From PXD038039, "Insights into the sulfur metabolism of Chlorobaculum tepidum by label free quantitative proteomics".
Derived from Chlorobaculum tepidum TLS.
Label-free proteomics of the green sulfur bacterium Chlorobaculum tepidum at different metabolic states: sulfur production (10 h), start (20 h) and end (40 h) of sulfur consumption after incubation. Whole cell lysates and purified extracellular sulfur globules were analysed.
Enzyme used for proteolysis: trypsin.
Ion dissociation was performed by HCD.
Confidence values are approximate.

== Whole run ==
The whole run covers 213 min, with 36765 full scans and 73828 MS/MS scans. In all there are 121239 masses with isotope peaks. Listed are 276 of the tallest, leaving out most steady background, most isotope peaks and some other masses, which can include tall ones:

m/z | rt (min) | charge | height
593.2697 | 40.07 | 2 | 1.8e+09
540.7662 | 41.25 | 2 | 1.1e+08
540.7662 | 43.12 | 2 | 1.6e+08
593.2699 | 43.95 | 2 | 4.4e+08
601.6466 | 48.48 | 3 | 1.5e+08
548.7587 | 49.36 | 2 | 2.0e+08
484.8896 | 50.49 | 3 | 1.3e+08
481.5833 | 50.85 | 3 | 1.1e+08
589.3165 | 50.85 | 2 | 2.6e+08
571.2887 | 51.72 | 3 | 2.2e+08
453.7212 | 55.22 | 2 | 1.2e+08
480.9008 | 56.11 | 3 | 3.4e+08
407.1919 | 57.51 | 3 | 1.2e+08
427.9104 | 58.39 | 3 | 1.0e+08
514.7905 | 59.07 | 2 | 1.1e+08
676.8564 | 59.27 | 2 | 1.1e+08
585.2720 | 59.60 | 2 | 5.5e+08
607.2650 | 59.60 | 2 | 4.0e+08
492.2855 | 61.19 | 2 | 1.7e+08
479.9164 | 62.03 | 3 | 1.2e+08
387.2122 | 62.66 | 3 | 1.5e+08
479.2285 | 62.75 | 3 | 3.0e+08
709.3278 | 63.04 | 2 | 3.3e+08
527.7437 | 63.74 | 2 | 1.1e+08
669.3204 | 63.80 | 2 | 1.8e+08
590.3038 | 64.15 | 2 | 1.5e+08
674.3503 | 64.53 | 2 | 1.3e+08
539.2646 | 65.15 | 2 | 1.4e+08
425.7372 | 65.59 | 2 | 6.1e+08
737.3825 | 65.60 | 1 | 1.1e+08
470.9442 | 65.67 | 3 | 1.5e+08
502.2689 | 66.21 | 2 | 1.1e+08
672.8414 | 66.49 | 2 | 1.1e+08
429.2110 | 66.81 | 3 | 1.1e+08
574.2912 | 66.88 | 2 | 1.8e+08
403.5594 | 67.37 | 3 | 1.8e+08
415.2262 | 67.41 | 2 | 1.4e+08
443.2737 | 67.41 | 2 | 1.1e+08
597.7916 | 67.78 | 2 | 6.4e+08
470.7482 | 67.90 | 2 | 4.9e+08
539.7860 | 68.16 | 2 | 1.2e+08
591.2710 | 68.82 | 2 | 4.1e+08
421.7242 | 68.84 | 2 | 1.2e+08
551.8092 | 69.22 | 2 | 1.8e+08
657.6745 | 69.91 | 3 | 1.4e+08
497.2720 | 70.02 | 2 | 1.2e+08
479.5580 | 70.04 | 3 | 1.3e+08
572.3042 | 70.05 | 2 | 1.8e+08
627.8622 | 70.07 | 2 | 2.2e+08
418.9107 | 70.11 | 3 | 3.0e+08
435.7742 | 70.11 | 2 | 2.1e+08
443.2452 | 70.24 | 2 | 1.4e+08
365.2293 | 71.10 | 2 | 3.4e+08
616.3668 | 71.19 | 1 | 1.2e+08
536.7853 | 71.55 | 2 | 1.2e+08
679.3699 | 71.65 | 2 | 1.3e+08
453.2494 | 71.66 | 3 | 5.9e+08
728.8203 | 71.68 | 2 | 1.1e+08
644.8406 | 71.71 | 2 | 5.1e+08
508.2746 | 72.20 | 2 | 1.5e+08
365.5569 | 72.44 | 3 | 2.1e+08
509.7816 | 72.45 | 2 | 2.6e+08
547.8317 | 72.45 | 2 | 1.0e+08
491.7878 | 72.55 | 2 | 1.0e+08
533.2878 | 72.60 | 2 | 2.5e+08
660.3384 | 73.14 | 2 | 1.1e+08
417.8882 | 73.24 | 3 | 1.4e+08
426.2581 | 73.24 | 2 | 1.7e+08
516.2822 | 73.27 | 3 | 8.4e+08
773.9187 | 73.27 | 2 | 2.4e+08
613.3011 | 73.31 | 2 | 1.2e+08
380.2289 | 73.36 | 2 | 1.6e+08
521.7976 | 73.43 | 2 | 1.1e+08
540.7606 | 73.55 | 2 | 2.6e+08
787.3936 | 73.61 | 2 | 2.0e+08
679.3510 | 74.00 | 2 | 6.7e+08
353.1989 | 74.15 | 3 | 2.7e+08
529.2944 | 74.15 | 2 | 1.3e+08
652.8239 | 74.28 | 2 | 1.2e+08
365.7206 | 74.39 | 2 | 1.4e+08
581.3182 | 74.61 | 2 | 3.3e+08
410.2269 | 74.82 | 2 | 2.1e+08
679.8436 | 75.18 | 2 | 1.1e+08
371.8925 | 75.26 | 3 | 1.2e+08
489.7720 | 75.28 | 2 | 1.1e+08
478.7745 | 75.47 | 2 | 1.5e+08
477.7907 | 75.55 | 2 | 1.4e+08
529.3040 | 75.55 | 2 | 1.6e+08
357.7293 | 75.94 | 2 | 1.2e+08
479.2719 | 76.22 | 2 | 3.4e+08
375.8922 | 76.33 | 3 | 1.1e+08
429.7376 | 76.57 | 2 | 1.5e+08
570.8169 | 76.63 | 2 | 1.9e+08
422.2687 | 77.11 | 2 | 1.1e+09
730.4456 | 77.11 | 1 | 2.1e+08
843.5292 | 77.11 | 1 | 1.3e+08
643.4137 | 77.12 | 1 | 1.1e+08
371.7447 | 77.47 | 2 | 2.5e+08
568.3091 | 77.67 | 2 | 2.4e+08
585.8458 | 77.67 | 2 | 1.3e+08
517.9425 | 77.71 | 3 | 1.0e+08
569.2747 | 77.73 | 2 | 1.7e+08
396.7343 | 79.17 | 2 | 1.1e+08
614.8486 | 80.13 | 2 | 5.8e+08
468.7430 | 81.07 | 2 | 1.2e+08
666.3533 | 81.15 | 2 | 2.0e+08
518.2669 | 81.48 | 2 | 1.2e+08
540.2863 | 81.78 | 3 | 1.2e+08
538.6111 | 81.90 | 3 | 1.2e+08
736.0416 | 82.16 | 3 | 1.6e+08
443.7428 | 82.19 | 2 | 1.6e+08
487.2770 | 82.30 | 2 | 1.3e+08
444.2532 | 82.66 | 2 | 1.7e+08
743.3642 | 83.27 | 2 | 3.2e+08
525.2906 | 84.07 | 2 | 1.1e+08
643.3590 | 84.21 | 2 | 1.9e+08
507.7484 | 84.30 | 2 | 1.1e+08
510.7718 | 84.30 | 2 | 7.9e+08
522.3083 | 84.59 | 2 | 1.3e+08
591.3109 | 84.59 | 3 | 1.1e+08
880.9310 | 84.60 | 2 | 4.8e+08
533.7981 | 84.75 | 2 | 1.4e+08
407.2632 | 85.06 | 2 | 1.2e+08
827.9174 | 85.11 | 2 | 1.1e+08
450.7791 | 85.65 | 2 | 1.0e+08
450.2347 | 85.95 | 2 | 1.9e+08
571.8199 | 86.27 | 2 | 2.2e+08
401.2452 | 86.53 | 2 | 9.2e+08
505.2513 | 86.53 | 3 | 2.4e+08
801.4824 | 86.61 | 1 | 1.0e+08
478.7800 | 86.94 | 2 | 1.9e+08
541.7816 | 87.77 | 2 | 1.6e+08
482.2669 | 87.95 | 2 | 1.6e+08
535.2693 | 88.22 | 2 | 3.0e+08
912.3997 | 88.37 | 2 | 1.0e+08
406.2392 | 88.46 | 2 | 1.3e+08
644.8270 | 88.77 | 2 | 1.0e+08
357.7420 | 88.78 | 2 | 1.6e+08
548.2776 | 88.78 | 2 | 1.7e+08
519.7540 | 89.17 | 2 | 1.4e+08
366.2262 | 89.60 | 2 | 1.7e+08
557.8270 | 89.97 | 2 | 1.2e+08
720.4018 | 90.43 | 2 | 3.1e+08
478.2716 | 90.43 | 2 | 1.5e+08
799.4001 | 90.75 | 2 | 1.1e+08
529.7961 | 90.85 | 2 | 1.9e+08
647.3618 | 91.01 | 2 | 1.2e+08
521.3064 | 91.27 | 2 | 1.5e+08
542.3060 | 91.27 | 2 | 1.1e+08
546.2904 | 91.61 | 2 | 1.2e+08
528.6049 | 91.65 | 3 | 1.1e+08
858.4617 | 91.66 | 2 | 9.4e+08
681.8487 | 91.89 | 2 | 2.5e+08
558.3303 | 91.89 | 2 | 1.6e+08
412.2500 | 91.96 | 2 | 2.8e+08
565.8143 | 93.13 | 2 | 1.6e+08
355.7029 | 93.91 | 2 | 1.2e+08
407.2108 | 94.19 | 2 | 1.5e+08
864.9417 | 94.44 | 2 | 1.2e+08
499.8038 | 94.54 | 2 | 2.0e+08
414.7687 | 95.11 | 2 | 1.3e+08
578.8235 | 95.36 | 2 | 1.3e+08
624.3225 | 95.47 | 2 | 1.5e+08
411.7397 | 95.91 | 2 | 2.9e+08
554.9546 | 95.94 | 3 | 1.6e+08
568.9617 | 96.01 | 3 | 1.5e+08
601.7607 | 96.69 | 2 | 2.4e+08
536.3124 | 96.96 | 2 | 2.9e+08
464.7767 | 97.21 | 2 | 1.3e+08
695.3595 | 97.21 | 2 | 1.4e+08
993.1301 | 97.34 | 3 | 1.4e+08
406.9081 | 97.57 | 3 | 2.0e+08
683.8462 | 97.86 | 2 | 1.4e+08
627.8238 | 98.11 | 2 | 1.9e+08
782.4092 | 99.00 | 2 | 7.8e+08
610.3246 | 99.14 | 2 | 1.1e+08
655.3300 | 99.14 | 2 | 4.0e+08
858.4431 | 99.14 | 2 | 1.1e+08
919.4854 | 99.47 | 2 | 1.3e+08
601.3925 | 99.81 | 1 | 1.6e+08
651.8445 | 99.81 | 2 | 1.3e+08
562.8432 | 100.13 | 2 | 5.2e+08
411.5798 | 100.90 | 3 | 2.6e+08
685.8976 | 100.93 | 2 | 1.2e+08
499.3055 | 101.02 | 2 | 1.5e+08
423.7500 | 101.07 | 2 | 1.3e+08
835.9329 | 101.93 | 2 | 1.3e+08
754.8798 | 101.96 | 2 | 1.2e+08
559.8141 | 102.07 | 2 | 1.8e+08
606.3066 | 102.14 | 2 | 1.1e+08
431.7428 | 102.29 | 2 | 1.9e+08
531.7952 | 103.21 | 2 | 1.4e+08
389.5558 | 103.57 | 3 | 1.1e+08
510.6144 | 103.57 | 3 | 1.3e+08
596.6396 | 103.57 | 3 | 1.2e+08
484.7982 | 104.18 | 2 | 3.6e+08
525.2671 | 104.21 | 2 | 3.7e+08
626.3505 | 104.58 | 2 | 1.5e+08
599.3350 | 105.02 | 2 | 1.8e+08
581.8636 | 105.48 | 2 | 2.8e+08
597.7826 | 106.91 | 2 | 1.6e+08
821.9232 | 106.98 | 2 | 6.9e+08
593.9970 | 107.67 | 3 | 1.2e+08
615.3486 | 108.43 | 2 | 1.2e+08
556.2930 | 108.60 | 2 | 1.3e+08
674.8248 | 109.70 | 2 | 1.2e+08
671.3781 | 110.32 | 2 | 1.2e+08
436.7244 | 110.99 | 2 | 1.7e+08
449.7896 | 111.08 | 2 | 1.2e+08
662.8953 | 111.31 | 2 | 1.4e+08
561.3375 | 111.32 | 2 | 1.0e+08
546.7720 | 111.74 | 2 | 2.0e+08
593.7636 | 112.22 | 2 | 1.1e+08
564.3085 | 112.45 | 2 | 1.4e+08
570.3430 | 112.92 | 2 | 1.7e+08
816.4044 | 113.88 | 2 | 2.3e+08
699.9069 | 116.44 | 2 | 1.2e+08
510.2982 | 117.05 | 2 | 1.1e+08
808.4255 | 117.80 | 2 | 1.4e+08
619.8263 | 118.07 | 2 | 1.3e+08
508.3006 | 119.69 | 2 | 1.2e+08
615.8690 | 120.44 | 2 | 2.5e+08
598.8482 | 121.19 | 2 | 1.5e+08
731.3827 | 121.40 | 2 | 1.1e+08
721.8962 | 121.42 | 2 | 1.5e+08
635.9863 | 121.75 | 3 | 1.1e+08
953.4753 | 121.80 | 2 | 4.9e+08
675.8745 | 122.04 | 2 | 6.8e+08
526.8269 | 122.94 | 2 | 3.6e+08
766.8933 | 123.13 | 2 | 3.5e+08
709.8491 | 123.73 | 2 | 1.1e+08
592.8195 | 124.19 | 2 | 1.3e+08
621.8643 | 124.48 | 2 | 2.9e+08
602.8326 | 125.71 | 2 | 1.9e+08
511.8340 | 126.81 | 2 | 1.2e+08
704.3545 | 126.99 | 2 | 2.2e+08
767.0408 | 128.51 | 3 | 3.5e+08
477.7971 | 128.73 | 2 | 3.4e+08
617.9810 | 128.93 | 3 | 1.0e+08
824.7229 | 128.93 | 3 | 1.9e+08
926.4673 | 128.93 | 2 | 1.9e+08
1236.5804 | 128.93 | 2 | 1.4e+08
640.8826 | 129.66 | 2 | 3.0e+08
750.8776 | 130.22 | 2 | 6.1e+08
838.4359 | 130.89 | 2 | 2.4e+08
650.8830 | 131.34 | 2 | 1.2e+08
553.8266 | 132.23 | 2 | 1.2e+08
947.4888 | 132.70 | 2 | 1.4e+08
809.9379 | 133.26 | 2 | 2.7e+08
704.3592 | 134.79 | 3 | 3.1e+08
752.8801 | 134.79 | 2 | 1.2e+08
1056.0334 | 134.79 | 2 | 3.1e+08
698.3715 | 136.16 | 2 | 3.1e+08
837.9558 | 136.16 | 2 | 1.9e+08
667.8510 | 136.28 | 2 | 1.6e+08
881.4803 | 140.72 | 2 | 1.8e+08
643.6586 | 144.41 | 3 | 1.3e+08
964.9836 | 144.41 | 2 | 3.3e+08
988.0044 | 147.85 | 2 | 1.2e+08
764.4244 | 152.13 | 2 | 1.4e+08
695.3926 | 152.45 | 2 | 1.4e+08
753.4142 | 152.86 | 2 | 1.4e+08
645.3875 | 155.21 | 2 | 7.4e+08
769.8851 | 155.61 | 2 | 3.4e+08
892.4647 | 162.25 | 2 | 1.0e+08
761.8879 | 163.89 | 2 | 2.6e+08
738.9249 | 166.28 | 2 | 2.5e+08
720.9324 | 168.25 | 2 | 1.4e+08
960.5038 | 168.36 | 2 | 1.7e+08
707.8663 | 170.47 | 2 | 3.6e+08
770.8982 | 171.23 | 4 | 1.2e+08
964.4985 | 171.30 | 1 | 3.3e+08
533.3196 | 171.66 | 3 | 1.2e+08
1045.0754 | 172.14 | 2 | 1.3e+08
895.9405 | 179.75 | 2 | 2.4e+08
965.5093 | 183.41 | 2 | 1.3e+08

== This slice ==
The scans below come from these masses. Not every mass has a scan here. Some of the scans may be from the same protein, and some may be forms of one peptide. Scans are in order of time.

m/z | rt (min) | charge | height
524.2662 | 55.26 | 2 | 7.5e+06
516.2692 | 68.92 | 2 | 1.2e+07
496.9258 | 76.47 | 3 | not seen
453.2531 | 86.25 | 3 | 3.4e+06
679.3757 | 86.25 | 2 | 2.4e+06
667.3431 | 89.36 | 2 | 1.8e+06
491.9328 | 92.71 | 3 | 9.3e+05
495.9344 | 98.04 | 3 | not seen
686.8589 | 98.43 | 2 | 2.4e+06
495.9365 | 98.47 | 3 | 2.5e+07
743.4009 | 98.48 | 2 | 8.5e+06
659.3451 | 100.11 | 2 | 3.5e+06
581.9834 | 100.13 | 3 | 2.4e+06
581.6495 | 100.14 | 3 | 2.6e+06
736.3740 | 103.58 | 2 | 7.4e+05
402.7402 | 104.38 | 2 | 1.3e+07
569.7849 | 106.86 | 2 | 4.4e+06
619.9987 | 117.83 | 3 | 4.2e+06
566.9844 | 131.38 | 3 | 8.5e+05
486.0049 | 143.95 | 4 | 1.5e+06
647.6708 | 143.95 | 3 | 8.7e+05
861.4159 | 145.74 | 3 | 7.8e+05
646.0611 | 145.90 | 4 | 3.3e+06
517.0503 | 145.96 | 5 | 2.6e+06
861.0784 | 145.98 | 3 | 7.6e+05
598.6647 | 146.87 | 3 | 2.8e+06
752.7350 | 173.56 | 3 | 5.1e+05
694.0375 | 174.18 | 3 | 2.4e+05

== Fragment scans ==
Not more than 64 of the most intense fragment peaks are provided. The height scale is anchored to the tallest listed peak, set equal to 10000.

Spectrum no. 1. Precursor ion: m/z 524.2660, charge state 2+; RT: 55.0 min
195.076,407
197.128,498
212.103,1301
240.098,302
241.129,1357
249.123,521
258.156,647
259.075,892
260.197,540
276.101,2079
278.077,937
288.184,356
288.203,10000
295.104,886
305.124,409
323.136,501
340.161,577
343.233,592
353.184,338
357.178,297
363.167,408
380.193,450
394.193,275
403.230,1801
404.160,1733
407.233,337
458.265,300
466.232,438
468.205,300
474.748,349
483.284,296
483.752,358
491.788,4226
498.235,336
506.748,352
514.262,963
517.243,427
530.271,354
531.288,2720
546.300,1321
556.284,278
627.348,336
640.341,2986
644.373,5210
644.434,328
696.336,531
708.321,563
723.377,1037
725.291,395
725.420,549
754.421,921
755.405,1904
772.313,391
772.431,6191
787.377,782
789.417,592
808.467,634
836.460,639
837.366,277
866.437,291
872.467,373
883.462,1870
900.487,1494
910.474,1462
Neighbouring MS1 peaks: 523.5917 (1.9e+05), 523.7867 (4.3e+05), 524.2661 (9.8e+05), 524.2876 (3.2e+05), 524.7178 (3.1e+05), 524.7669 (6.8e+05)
Call: M(ox)QQLQDLR (firm)
Peak assignments:
mz,ion
212.10,b2-CH4SO+
259.08,b2-NH3+
276.10,b2+
288.20,y2+
340.16,b3-CH4SO+
357.18,LQD internal
403.23,y3+
404.16,b3+
514.26,y4-NH3+
517.24,b4+
531.29,y4+
627.35,y5-NH3+
644.37,y5+
754.42,y6-H2O+
755.41,y6-NH3+
772.43,y6+
883.46,y7-NH3+
900.49,y7+
Likely also present: TRPVADM(ox)LK (2+), giving b2+ 258.16, y2+ 260.20, y3+ 407.23, b6+ 640.34, b7+ 787.38, y7+ 789.42

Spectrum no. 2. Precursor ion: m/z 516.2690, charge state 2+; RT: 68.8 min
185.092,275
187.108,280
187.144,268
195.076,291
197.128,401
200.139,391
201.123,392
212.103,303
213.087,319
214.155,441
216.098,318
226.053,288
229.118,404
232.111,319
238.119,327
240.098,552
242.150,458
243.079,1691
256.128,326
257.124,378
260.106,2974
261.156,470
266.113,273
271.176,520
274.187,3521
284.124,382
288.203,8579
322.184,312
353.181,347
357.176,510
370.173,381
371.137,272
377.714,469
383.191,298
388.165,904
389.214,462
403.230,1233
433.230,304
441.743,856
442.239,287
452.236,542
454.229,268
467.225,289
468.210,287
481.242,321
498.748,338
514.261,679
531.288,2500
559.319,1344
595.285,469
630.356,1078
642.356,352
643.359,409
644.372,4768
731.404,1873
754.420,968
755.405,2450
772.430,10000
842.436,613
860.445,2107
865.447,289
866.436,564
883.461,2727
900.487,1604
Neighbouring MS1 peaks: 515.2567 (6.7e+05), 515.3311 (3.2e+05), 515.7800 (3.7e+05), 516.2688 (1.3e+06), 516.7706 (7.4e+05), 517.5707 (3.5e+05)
Against scan 1, this peptide measures about 15.99 Da lighter. Recurring here: scan 1's y2+, y3+, y4+, y5+, y6+ and y7+. Moved by the same mass: scan 1's b2+ to 260.11, b3+ to 388.17.
Call: MQQLQDLR (firm)
Peak assignments:
mz,ion
201.12,DL-CO internal
214.16,QL-CO internal
229.12,DL internal
232.11,a2+
242.15,QL internal
243.08,b2-NH3+
257.12,QQ internal
260.11,b2+
271.18,y2-NH3+
288.20,y2+
357.18,LQD internal
371.14,b3-NH3+
377.71,y6-H2O++
388.17,b3+
403.23,y3+
441.74,y7-H2O++
442.24,y7-NH3++
514.26,y4-NH3+
531.29,y4+
644.37,y5+
754.42,y6-H2O+
755.41,y6-NH3+
772.43,y6+
883.46,y7-NH3+
900.49,y7+

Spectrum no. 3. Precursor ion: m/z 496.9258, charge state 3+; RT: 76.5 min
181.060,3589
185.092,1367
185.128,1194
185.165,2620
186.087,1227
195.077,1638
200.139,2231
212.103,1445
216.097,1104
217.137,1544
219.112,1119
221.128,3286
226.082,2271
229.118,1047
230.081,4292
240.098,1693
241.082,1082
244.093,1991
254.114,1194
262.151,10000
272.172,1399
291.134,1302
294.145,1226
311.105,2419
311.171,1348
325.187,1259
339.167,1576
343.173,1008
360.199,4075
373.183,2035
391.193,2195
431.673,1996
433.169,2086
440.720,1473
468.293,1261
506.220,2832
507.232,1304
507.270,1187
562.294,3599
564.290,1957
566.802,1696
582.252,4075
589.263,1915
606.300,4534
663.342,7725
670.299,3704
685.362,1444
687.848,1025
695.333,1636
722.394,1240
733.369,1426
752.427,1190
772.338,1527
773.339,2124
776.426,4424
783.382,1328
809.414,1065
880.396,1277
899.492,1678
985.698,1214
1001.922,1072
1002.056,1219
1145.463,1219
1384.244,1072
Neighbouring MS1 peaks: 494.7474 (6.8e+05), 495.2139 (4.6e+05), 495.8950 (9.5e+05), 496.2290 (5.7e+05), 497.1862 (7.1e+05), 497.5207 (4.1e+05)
Call: QEVENILTGKDSR (good)
Peak assignments:
mz,ion
240.10,b2-H2O+
241.08,b2-NH3+
262.15,y2+
339.17,b3-H2O+
562.29,y5+
566.80,y10++
582.25,b5-H2O+
663.34,y6+
695.33,b6-H2O+
776.43,y7+

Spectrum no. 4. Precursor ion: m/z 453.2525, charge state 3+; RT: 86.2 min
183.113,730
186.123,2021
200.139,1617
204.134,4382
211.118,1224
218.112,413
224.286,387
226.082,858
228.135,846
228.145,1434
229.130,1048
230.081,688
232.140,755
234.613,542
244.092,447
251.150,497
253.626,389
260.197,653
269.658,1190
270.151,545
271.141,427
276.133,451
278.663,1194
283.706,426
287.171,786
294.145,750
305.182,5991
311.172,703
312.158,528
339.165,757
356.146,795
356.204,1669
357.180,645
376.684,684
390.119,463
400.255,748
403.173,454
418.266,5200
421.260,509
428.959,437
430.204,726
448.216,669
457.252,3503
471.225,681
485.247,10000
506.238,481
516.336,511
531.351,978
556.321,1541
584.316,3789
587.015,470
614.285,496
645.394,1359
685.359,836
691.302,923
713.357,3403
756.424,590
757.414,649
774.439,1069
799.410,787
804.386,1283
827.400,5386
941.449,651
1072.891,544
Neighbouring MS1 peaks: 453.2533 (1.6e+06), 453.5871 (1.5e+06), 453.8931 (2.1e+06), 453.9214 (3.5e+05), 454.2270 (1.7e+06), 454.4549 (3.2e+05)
Call: ARQEVENILTGK (firm)
Peak assignments:
mz,ion
186.12,y2-H2O+
200.14,NI-CO internal
204.13,y2+
211.12,b2-NH3+
226.08,EN-H2O internal
228.14,NI internal
228.15,b2+
234.61,b4-NH3++
244.09,EN internal
287.17,y3-H2O+
305.18,y3+
356.20,b3+
357.18,b6++
400.26,y4-H2O+
418.27,y4+
457.25,a4+
485.25,b4+
531.35,y5+
556.32,a5+
584.32,b5+
645.39,y6+
685.36,a6+
713.36,b6+
756.42,y7-H2O+
757.41,y7-NH3+
774.44,y7+
799.41,a7+
827.40,b7+

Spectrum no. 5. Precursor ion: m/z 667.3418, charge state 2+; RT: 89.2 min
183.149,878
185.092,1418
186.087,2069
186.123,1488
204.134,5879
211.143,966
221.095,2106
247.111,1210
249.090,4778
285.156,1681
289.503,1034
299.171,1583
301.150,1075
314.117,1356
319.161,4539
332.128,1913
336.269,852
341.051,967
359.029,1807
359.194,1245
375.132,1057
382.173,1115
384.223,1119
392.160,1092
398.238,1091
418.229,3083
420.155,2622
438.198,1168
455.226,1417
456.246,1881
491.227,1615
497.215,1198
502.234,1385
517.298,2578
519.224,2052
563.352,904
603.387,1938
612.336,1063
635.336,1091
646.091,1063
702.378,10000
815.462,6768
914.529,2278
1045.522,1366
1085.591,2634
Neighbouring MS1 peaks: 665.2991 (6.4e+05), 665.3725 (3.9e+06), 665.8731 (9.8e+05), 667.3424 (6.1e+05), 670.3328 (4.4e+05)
Call: M(ox)TGNVIGQVVDGK (firm)
Peak assignments:
mz,ion
185.09,b2-CH4SO+
186.09,GQ internal
186.12,y2-H2O+
204.13,y2+
221.10,a2+
249.09,b2+
285.16,GQV internal
299.17,IGQ internal
301.15,y3-H2O+
319.16,y3+
384.22,GNVI internal
392.16,a4+
398.24,VIGQ internal
418.23,y4+
420.16,b4+
455.23,b5-CH4SO+
491.23,a5+
517.30,y5+
519.22,b5+
702.38,y7+
815.46,y8+
914.53,y9+
1085.59,y11+

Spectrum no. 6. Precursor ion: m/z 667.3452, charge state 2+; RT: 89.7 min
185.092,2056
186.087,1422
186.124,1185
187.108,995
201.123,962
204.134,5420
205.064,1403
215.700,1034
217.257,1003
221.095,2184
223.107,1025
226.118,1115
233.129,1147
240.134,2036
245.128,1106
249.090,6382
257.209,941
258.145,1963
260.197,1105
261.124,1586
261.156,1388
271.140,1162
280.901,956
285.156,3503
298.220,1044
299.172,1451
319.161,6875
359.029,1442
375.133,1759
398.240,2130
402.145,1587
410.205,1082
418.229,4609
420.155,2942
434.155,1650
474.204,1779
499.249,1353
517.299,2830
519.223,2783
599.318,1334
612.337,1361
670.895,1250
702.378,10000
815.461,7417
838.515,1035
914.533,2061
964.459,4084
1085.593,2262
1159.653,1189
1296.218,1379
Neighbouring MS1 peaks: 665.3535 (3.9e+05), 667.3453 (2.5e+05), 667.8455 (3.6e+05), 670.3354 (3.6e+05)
The same precursor as scan 5. Shared peaks include that scan's y2+, y3+, y4+, y5+, y7+, y8+, y9+ and y11+.
Call: M(ox)TGNVIGQVVDGK (firm)
Peak assignments:
mz,ion
185.09,b2-CH4SO+
186.09,GQ internal
186.12,y2-H2O+
187.11,y2-NH3+
204.13,y2+
221.10,a2+
249.09,b2+
271.14,GNV internal
285.16,GQV internal
299.17,IGQ internal
319.16,y3+
398.24,VIGQ internal
402.15,b4-H2O+
418.23,y4+
420.16,b4+
517.30,y5+
519.22,b5+
702.38,y7+
815.46,y8+
914.53,y9+
1085.59,y11+

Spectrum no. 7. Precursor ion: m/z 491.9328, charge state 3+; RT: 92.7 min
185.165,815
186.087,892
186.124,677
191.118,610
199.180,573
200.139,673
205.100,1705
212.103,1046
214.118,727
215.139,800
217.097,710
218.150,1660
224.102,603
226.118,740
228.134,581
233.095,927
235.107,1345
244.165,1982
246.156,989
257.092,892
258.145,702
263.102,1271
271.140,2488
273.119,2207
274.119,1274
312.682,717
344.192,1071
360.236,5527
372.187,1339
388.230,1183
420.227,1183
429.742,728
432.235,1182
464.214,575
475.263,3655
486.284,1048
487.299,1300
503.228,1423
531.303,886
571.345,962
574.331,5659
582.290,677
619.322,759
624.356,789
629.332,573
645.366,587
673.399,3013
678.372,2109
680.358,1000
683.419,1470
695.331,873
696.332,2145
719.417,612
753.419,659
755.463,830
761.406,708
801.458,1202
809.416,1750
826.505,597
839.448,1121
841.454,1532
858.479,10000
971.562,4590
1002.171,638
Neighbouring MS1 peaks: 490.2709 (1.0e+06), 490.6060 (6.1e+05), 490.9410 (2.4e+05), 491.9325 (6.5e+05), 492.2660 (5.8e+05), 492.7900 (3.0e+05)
Call: MTGNVIGQVVDGKR (firm)
Peak assignments:
mz,ion
186.09,GQ internal
186.12,GK internal
200.14,QV-CO internal
205.10,a2+
214.12,NV internal
228.13,QV internal
233.10,b2+
271.14,GNV internal
273.12,TGN internal
360.24,y3+
372.19,TGNV internal
429.74,y8++
475.26,y4+
486.28,y9++
503.23,b5+
574.33,y5+
673.40,y6+
801.46,y7+
841.45,y8-NH3+
858.48,y8+
971.56,y9+

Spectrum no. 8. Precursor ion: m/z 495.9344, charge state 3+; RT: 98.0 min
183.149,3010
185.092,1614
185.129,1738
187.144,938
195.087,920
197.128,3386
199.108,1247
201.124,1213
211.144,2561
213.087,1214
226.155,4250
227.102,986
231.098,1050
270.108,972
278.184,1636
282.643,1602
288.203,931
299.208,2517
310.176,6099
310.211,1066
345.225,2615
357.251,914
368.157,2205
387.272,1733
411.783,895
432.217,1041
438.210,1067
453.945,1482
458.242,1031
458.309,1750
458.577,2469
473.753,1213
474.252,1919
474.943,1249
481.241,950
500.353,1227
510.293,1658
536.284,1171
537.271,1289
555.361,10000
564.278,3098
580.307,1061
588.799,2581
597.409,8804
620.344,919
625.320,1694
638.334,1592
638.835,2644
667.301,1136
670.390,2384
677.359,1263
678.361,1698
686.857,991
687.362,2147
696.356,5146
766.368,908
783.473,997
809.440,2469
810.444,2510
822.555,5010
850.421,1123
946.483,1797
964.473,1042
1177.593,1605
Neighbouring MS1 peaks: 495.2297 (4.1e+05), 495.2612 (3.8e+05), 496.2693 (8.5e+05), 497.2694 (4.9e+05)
Call: LPVTEHIADTVYK (firm)
Peak assignments:
mz,ion
183.15,a2+
211.14,b2+
310.18,y2+
310.21,b3+
368.16,TEH internal
458.24,y12+++
473.75,y8++
481.24,TEHI internal
510.29,y4+
564.28,PVTEH internal
588.80,y10++
625.32,y5+
638.33,y11++
677.36,b6+
686.86,y12++
696.36,y6+
809.44,y7+
810.44,y7+ isotope
Likely also present: LAM(ox)EDKLDPIIGR (3+), giving b2+ 185.13, y3+ 345.23, y4+ 458.31, y5+ 555.36, y6+ 670.39, y7+ 783.47

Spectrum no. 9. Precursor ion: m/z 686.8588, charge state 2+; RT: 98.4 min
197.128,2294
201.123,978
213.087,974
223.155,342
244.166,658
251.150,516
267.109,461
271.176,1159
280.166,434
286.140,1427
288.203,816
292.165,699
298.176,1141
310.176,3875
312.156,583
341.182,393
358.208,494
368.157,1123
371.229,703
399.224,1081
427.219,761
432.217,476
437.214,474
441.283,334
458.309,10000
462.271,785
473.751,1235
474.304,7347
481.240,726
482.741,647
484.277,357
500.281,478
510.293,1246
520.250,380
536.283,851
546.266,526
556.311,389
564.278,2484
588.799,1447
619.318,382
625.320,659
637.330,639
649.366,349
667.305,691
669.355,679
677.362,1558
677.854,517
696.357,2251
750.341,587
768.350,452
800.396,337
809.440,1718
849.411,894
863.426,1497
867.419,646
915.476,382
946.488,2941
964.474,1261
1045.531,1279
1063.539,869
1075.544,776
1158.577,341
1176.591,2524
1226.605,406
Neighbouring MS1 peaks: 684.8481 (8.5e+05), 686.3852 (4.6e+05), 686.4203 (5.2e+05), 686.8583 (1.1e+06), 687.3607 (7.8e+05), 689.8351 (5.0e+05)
Compared with scan 8, the neutral mass is about 113.08 Da lighter. Recurring here: scan 8's y2+, y4+, y5+, y6+, y7+, y8++ and y10++. Moved by the same mass: that scan's b3+ to 197.13 (b2+ here), b6+ to 564.28 (b5+ here).
Call: PVTEHIADTVYK (firm)
Peak assignments:
mz,ion
197.13,b2+
201.12,VT internal
223.16,HI-CO internal
251.15,HI internal
267.11,EH internal
280.17,b3-H2O+
292.17,y2-H2O+
298.18,b3+
310.18,y2+
368.16,TEH internal
399.22,a4+
427.22,b4+
432.22,b8++
437.21,HIAD internal
473.75,y8++
481.24,TEHI internal
482.74,b9++
510.29,y4+
536.28,a5+
546.27,b5-H2O+
564.28,b5+
588.80,y10++
625.32,y5+
649.37,a6+
677.36,b6+
677.85,prec-H2O++
696.36,y6+
809.44,y7+
863.43,b8+
964.47,b9+
1045.53,b10-H2O+
1063.54,b10+
1075.54,y9+
1158.58,y10-H2O+
1176.59,y10+
1226.61,b11+

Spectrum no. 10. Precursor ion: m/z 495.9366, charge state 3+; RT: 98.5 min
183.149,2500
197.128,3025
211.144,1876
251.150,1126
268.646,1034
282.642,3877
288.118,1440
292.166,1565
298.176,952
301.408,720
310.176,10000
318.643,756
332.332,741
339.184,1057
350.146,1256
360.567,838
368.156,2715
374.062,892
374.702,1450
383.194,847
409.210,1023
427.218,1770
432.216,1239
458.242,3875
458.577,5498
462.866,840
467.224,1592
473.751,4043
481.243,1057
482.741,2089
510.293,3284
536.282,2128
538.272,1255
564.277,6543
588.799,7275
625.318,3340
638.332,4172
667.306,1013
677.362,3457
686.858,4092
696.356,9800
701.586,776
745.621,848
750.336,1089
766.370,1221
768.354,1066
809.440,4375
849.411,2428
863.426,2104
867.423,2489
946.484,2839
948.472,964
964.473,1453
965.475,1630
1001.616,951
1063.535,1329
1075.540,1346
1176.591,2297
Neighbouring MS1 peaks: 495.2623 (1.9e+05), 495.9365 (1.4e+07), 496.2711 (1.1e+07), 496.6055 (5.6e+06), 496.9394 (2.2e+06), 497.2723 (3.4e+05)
Same precursor as scan 8. Recurring here: scan 8's y5+, y6+, y7+, y8++, y10++, y11++, y12++ and y12+++.
Call: LPVTEHIADTVYK (firm)
Peak assignments:
mz,ion
183.15,a2+
197.13,PV internal
211.14,b2+
251.15,HI internal
288.12,ADT internal
292.17,y2-H2O+
298.18,PVT internal
310.18,y2+
339.18,b6++
350.15,TEH-H2O internal
368.16,TEH internal
427.22,PVTE internal
458.24,y12+++
458.58,y12+++ isotope
467.22,VTEH internal
473.75,y8++
481.24,TEHI internal
510.29,y4+
538.27,y9++
564.28,PVTEH internal
588.80,y10++
625.32,y5+
638.33,y11++
677.36,b6+
686.86,y12++
696.36,y6+
809.44,y7+
1075.54,y9+
1176.59,y10+

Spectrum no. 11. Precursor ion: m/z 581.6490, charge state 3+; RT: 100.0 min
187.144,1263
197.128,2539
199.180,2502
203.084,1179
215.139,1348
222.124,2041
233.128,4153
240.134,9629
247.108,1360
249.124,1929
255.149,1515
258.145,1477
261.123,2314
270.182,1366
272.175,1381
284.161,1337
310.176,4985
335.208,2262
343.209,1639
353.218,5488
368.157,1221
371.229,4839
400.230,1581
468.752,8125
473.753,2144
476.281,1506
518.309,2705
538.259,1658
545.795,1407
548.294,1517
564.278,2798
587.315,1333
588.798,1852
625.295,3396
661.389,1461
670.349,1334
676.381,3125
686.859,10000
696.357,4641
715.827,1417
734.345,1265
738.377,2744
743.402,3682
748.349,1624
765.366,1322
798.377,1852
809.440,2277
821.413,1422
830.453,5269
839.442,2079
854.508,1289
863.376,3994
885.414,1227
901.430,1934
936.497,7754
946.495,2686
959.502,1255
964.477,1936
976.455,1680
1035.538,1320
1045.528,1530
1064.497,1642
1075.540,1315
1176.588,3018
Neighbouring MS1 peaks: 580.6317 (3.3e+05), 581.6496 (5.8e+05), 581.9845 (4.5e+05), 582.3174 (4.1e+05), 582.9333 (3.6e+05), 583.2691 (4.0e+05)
Against scan 10, the neutral mass is about 257.14 Da heavier. Shared peaks include that scan's y2+, y6+, y7+, y8++, y9+, y10+, y10++ and y12++.
Call: EKLPVTEHIADTVYK (firm)
Peak assignments:
mz,ion
240.13,b2-H2O+
258.15,b2+
310.18,y2+
353.22,b3-H2O+
368.16,TEH internal
371.23,b3+
473.75,y8++
564.28,PVTEH internal
588.80,y10++
686.86,y12++
696.36,y6+
743.40,y13++
809.44,y7+
946.50,y8+
1075.54,y9+
1176.59,y10+

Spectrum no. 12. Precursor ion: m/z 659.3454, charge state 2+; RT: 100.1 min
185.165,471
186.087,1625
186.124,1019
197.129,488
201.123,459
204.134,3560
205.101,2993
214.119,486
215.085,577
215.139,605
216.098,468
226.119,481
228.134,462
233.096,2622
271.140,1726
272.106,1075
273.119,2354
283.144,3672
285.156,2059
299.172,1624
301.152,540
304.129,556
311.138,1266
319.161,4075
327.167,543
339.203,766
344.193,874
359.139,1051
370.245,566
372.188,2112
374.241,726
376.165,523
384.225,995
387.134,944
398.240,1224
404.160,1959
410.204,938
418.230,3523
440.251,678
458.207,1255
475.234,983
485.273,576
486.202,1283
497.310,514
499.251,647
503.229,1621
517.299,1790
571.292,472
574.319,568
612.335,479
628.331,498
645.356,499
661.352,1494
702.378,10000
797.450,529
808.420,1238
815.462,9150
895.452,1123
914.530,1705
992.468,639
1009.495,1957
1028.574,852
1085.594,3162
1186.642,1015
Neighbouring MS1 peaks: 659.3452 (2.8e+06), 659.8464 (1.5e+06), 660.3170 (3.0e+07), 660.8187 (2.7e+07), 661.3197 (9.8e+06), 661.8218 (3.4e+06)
Compared with scan 5, the neutral mass is about 15.99 Da lighter. Recurring here: that scan's y2+, y3+, y4+, y5+, y7+, y8+, y9+ and y11+. Moved by the same mass: scan 5's b2+ to 233.10, b4+ to 404.16, b5+ to 503.23.
Call: MTGNVIGQVVDGK (firm)
Peak assignments:
mz,ion
186.09,GQ internal
186.12,y2-H2O+
204.13,y2+
205.10,a2+
214.12,NV internal
215.09,b2-H2O+
228.13,QV internal
233.10,b2+
271.14,GNV internal
272.11,b3-H2O+
273.12,TGN internal
285.16,GQV internal
299.17,IGQ internal
301.15,y3-H2O+
319.16,y3+
372.19,TGNV internal
376.17,a4+
384.23,GNVI internal
387.13,b4-NH3+
398.24,VIGQ internal
404.16,b4+
418.23,y4+
475.23,a5+
486.20,b5-NH3+
503.23,b5+
517.30,y5+
628.33,y6-NH3+
645.36,y6+
702.38,y7+
797.45,y8-H2O+
815.46,y8+
914.53,y9+
1028.57,y10+
1085.59,y11+
1186.64,y12+
Likely also present: YFNSFSAENLK (2+), giving b2+ 311.14, y3+ 374.24, y5+ 574.32, y6+ 661.35, y7+ 808.42, y8+ 895.45, y9+ 1009.50

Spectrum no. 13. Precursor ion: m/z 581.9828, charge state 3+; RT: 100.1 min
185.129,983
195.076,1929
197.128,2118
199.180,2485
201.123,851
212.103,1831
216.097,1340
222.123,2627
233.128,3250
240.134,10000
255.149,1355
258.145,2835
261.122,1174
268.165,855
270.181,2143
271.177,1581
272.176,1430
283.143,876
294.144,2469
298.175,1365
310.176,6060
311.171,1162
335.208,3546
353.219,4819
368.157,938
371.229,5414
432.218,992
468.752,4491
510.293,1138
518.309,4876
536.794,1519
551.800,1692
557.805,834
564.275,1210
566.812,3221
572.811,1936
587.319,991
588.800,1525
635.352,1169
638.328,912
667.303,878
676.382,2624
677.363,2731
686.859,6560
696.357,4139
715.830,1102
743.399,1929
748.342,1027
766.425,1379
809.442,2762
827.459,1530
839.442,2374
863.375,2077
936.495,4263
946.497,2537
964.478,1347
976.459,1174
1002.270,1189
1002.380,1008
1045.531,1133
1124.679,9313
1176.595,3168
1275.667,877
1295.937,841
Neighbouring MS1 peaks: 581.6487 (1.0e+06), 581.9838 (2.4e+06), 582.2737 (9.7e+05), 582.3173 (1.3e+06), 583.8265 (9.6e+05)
Call: EKLPVTEHIADTVYK picked at isotope +1 (firm)
Peak assignments:
mz,ion
240.13,b2-H2O+
258.15,b2+
298.18,PVT internal
310.18,y2+
353.22,b3-H2O+
368.16,TEH internal
371.23,b3+
510.29,y4+
564.28,PVTEH internal
588.80,y10++
638.33,y11++
677.36,PVTEHI internal
686.86,y12++
696.36,y6+
743.40,y13++
809.44,y7+
946.50,y8+
1176.60,y10+
1275.67,y11+

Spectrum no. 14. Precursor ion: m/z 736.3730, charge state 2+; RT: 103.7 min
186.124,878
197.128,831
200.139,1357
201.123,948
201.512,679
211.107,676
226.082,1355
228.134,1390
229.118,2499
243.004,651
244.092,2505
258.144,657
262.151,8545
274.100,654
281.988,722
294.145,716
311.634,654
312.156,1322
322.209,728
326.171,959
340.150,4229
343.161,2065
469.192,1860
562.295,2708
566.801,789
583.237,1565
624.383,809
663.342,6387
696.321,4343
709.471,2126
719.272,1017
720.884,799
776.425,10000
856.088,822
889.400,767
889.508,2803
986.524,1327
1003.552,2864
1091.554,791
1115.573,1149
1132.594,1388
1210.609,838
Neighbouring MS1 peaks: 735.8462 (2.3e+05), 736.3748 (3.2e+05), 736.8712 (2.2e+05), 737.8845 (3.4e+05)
Against scan 3, this peptide measures about 17.02 Da lighter. Recurring here: scan 3's y2+, y5+, y6+, y7+ and y10++.
Call: (pyro)-QEVENILTGKDSR (firm)
Peak assignments:
mz,ion
186.12,GK internal
200.14,NI-CO internal
201.12,EV-CO internal
211.11,EV-H2O internal
226.08,EN-H2O internal
228.13,NI internal
229.12,EV internal
244.09,EN internal
262.15,y2+
312.16,a3+
340.15,b3+
343.16,VEN internal
469.19,b4+
562.30,y5+
566.80,y10++
583.24,b5+
663.34,y6+
696.32,b6+
776.43,y7+
889.51,y8+
986.52,y9-NH3+
1003.55,y9+
1115.57,y10-NH3+
1132.59,y10+

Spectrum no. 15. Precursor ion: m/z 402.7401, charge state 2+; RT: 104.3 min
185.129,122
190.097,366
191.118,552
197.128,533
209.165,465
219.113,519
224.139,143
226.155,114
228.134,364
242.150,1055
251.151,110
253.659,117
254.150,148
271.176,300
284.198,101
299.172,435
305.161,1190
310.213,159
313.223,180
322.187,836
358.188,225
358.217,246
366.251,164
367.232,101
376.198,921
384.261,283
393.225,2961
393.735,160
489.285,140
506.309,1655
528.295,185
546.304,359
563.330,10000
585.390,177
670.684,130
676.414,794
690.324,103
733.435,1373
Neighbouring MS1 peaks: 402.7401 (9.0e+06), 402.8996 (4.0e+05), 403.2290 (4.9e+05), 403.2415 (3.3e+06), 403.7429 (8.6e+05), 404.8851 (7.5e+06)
Call: AGLGIAFR (firm)
Peak assignments:
mz,ion
185.13,IA internal
191.12,AF-CO internal
219.11,AF internal
224.14,b3-H2O+
228.13,GLG internal
242.15,b3+
253.66,y4++
271.18,a4+
284.20,LGI internal
299.17,b4+
305.16,y2-NH3+
322.19,y2+
376.20,y3-NH3+
393.23,y3+
393.74,prec-H2O++
489.29,y4-NH3+
506.31,y4+
546.30,y5-NH3+
563.33,y5+
676.41,y6+
733.44,y7+

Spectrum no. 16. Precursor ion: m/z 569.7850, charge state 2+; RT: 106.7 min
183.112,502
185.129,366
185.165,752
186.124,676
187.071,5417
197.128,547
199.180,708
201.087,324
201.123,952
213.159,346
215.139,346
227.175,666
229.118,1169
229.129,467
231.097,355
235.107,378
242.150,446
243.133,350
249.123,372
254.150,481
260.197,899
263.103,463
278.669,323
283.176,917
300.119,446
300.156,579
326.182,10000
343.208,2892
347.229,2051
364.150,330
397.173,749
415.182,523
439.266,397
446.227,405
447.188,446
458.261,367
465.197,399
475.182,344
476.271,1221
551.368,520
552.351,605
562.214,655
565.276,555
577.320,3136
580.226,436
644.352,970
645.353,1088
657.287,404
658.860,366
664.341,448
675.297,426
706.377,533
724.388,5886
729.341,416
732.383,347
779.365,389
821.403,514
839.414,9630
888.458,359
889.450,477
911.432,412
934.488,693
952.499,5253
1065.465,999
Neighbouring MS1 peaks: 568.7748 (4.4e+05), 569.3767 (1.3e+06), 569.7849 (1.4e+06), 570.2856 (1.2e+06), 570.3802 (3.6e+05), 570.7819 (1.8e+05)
Call: GELDFTESLK (firm)
Peak assignments:
mz,ion
183.11,SL-H2O internal
187.07,b2+
201.12,SL internal
215.14,EL-CO internal
229.12,LD internal
231.10,TE internal
235.11,DF-CO internal
243.13,EL internal
249.12,FT internal
260.20,y2+
263.10,DF internal
300.16,b3+
347.23,y3+
364.15,DFT internal
397.17,b4-H2O+
415.18,b4+
458.26,y4-H2O+
465.20,FTES internal
476.27,y4+
577.32,y5+
706.38,y6-H2O+
724.39,y6+
821.40,y7-H2O+
839.41,y7+
934.49,y8-H2O+
952.50,y8+

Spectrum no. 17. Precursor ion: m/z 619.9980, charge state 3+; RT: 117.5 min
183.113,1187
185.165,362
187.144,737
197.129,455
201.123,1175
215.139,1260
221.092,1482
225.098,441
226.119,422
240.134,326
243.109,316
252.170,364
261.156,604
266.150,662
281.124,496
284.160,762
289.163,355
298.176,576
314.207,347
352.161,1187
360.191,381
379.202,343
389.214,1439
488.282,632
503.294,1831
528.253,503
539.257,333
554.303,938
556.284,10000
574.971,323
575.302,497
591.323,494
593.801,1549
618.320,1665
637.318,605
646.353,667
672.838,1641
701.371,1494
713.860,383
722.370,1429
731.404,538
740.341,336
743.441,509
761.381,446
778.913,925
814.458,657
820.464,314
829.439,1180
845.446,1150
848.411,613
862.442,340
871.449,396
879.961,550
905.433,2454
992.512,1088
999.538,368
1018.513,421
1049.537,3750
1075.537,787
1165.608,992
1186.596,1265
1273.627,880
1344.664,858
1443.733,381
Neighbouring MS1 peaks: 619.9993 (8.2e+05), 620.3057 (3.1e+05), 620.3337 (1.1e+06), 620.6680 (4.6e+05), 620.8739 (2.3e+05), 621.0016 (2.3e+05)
Call: VTTLVASHGFNIDTINR (firm)
Peak assignments:
mz,ion
183.11,b2-H2O+
187.14,TL-CO internal
197.13,TL-H2O internal
201.12,b2+
215.14,TL internal
225.10,SH internal
284.16,b3-H2O+
289.16,y2+
314.21,TLV internal
503.29,y4+
593.80,y10++
618.32,y5+
637.32,y11++
672.84,y12++
713.86,y13-NH3++
722.37,y13++
731.40,y6+
778.91,y14++
829.44,y15++
845.45,y7+
871.45,y16-NH3++
879.96,y16++
992.51,y8+
1049.54,y9+
1186.60,y10+
1273.63,y11+
1344.66,y12+
1443.73,y13+

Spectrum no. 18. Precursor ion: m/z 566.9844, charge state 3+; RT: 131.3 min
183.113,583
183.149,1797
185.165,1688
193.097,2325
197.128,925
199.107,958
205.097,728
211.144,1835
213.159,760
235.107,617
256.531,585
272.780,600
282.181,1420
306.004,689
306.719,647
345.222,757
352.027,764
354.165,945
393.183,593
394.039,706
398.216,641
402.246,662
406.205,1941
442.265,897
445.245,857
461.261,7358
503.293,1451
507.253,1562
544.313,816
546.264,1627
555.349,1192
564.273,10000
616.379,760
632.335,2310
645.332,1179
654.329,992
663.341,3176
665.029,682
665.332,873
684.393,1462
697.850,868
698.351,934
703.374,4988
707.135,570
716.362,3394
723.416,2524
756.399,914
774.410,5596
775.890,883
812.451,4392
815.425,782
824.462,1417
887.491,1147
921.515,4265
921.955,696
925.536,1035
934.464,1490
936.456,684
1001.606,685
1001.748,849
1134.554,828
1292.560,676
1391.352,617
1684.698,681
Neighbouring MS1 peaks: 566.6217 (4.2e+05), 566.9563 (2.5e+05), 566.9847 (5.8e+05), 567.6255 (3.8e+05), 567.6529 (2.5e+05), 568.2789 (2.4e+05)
Call: KAELLEQIAATENIR (firm)
Peak assignments:
mz,ion
183.11,b2-NH3+
398.22,b7-NH3++
402.25,y3+
442.27,b4+
555.35,b5+
632.34,y5+
684.39,b6+
703.37,y6+
756.40,y7-H2O+
774.41,y7+
812.45,b7+
887.49,y8+
925.54,b8+

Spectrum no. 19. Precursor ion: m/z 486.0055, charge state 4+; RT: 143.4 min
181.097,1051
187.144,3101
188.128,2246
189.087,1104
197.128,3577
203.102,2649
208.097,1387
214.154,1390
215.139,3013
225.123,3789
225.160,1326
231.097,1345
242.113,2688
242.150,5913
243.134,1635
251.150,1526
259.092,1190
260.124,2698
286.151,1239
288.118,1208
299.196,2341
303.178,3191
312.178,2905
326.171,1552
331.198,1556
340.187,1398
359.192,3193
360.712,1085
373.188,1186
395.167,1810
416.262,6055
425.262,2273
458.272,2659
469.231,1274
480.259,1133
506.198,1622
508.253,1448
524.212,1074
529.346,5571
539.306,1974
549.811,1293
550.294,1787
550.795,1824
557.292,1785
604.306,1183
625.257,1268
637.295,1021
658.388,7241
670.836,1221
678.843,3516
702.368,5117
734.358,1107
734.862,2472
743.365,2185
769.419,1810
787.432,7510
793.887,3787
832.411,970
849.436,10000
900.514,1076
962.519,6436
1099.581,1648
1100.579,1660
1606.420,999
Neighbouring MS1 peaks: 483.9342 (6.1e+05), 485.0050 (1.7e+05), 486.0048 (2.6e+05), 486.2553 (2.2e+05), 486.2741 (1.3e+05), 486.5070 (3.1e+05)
Call: LQLTEGAEHLFYNLHR (firm)
Peak assignments:
mz,ion
214.15,a2+
225.12,b2-NH3+
242.15,b2+
288.12,TEG internal
312.18,y2+
395.17,GAEH internal
425.26,y3+
539.31,y4+
550.29,y8++
550.80,y8++ isotope
678.84,y11++
702.37,y5+
734.36,y12-H2O++
743.37,y12++
793.89,y13++
832.41,y6-NH3+
849.44,y6+
962.52,y7+
1099.58,y8+
1100.58,y8+ isotope

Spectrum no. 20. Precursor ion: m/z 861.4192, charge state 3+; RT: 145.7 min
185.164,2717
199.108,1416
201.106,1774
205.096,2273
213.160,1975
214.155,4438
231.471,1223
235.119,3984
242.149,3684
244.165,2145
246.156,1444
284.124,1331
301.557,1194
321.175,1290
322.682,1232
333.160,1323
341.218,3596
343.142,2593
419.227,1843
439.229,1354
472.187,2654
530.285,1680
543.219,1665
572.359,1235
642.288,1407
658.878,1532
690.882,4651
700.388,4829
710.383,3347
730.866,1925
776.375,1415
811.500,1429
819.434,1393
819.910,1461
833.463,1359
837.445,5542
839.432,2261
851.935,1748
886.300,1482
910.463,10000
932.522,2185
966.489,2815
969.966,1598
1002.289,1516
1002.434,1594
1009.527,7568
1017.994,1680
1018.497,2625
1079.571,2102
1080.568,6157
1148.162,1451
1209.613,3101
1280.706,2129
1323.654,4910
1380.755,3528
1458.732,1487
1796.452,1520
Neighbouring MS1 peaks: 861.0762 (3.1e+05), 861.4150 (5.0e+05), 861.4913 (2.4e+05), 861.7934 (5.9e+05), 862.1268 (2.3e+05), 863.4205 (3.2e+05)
Call: GFINDPHLNDTYDIEHGLFHAR picked at isotope +1 (good)
Peak assignments:
mz,ion
205.10,b2+
246.16,y2+
419.23,y7++
530.29,y4+
700.39,y6+
837.45,y7+
966.49,y8+
1017.99,y17++
1018.50,y17++ isotope
1079.57,y9+
1080.57,y9+ isotope

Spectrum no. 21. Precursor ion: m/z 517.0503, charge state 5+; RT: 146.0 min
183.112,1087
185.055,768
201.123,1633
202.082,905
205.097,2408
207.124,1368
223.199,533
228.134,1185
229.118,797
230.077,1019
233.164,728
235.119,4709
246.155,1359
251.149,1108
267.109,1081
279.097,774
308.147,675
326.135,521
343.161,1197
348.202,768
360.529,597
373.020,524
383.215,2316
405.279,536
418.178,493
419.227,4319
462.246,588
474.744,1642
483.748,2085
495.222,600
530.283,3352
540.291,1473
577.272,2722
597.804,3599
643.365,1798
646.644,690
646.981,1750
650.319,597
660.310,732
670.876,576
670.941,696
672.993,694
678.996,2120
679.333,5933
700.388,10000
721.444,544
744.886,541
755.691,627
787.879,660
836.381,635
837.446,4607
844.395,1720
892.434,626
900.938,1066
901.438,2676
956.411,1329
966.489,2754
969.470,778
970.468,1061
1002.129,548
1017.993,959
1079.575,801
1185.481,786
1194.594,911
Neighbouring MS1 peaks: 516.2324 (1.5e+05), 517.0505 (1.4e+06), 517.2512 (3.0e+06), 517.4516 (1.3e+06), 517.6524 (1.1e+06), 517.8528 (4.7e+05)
Call: GFINDPHLNDTYDIEHGLFHAR (firm)
Peak assignments:
mz,ion
201.12,DI-CO internal
202.08,ND-CO internal
205.10,b2+
207.12,PH-CO internal
228.13,IN internal
229.12,DI internal
230.08,ND internal
235.12,PH internal
246.16,y2+
251.15,HL internal
267.11,EH internal
279.10,YD internal
343.16,IND internal
348.20,PHL internal
360.53,y9+++
383.22,y3+
419.23,y7++
462.25,PHLN internal
474.74,y8-H2O++
483.75,y8++
495.22,DIEH internal
530.28,y4+
540.29,y9++
577.27,PHLND internal
597.80,y10++
643.37,y5+
646.64,y16+++
679.00,y17+++
679.33,y11++
700.39,y6+
837.45,y7+
844.40,y14++
900.94,y15++
966.49,y8+
969.47,y16++
1017.99,y17++
1079.58,y9+
1194.59,y10+

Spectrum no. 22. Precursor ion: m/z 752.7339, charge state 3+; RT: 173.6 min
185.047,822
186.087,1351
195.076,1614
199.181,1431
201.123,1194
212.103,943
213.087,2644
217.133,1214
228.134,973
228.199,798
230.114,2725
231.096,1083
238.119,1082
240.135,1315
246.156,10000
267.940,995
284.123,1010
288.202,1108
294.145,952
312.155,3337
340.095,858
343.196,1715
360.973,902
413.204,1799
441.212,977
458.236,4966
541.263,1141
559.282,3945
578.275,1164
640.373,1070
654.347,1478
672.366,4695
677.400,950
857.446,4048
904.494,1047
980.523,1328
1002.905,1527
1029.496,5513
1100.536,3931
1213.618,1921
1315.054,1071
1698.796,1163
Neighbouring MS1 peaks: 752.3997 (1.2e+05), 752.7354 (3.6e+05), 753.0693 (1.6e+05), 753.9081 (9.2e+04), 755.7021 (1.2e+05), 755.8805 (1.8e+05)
Call: no peptide assigned
Several fragments fit a peptide of similar m/z: ETVTQLLEKLAGDGQLTPDAR (3+), giving b2+ 231.10, y2+ 246.16, y4+ 458.24, y5+ 559.28, y6+ 672.37, y8+ 857.45, y10+ 1029.50, y11+ 1100.54, y12+ 1213.62

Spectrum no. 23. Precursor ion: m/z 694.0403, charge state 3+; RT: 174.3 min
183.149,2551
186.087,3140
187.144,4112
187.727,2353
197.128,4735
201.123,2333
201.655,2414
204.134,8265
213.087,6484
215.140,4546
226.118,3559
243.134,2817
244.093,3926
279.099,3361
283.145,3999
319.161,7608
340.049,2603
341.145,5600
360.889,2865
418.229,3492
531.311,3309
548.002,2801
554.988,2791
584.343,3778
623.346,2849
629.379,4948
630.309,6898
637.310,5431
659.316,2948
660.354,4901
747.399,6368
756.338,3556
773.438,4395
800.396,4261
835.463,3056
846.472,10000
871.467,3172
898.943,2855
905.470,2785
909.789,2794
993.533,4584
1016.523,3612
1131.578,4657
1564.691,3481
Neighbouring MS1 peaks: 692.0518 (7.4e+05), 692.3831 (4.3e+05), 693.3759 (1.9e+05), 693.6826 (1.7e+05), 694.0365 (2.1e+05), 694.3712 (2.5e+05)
Call: KLNIDYVFANELEIVDGK (firm)
Peak assignments:
mz,ion
204.13,y2+
319.16,y3+
418.23,y4+
531.31,y5+
584.34,b5+
660.35,y6+
747.40,b6+
773.44,y7+
846.47,b7+
993.53,b8+
1016.52,y9+

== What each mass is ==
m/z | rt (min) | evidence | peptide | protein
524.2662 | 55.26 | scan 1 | M(ox)QQLQDLR | aroF
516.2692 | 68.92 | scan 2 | MQQLQDLR | aroF
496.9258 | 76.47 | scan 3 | QEVENILTGKDSR | aroF
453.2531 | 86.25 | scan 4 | ARQEVENILTGK | aroF
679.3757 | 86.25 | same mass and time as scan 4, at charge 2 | ARQEVENILTGK | aroF
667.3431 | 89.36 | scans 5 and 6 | M(ox)TGNVIGQVVDGK | serB
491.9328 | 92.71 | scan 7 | MTGNVIGQVVDGKR | serB
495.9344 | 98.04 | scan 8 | LPVTEHIADTVYK | aroF
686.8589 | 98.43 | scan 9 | PVTEHIADTVYK | aroF
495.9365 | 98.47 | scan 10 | LPVTEHIADTVYK | aroF
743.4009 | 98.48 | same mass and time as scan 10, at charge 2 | LPVTEHIADTVYK | aroF
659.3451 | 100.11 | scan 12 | MTGNVIGQVVDGK | serB
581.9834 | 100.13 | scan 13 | EKLPVTEHIADTVYK picked at isotope +1 | aroF
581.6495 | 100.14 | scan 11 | EKLPVTEHIADTVYK | aroF
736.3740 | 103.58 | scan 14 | (pyro)-QEVENILTGKDSR | aroF
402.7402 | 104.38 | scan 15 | AGLGIAFR | serB
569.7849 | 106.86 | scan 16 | GELDFTESLK | serB
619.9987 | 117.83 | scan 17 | VTTLVASHGFNIDTINR | serB
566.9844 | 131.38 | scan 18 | KAELLEQIAATENIR | serB
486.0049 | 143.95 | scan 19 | LQLTEGAEHLFYNLHR | serB
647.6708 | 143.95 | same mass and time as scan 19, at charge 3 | LQLTEGAEHLFYNLHR | serB
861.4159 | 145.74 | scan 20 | GFINDPHLNDTYDIEHGLFHAR picked at isotope +1 | aroF
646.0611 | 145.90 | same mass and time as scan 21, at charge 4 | GFINDPHLNDTYDIEHGLFHAR | aroF
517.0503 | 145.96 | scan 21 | GFINDPHLNDTYDIEHGLFHAR | aroF
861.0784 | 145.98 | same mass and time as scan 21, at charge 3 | GFINDPHLNDTYDIEHGLFHAR | aroF
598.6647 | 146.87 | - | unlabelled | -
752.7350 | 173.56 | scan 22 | unlabelled | -
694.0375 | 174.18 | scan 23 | KLNIDYVFANELEIVDGK | serB

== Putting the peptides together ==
- Scans 1, 2, 3, 4, 8, 9, 10, 11, 13, 14, 20 and 21: 7 peptides of Phospho-2-dehydro-3-deoxyheptonate aldolase (aroF, Q8KDR4). These scans cover residues 1-8, 23-52 and 105-126 of its 353 residues.
- Scans 5, 6, 7, 12, 15, 16, 17, 18, 19 and 23: 8 peptides of Phosphoserine phosphatase (serB, Q8KFZ7). These scans cover residues 115-131, 232-241, 262-277, 299-345 and 365-372 of its 407 residues.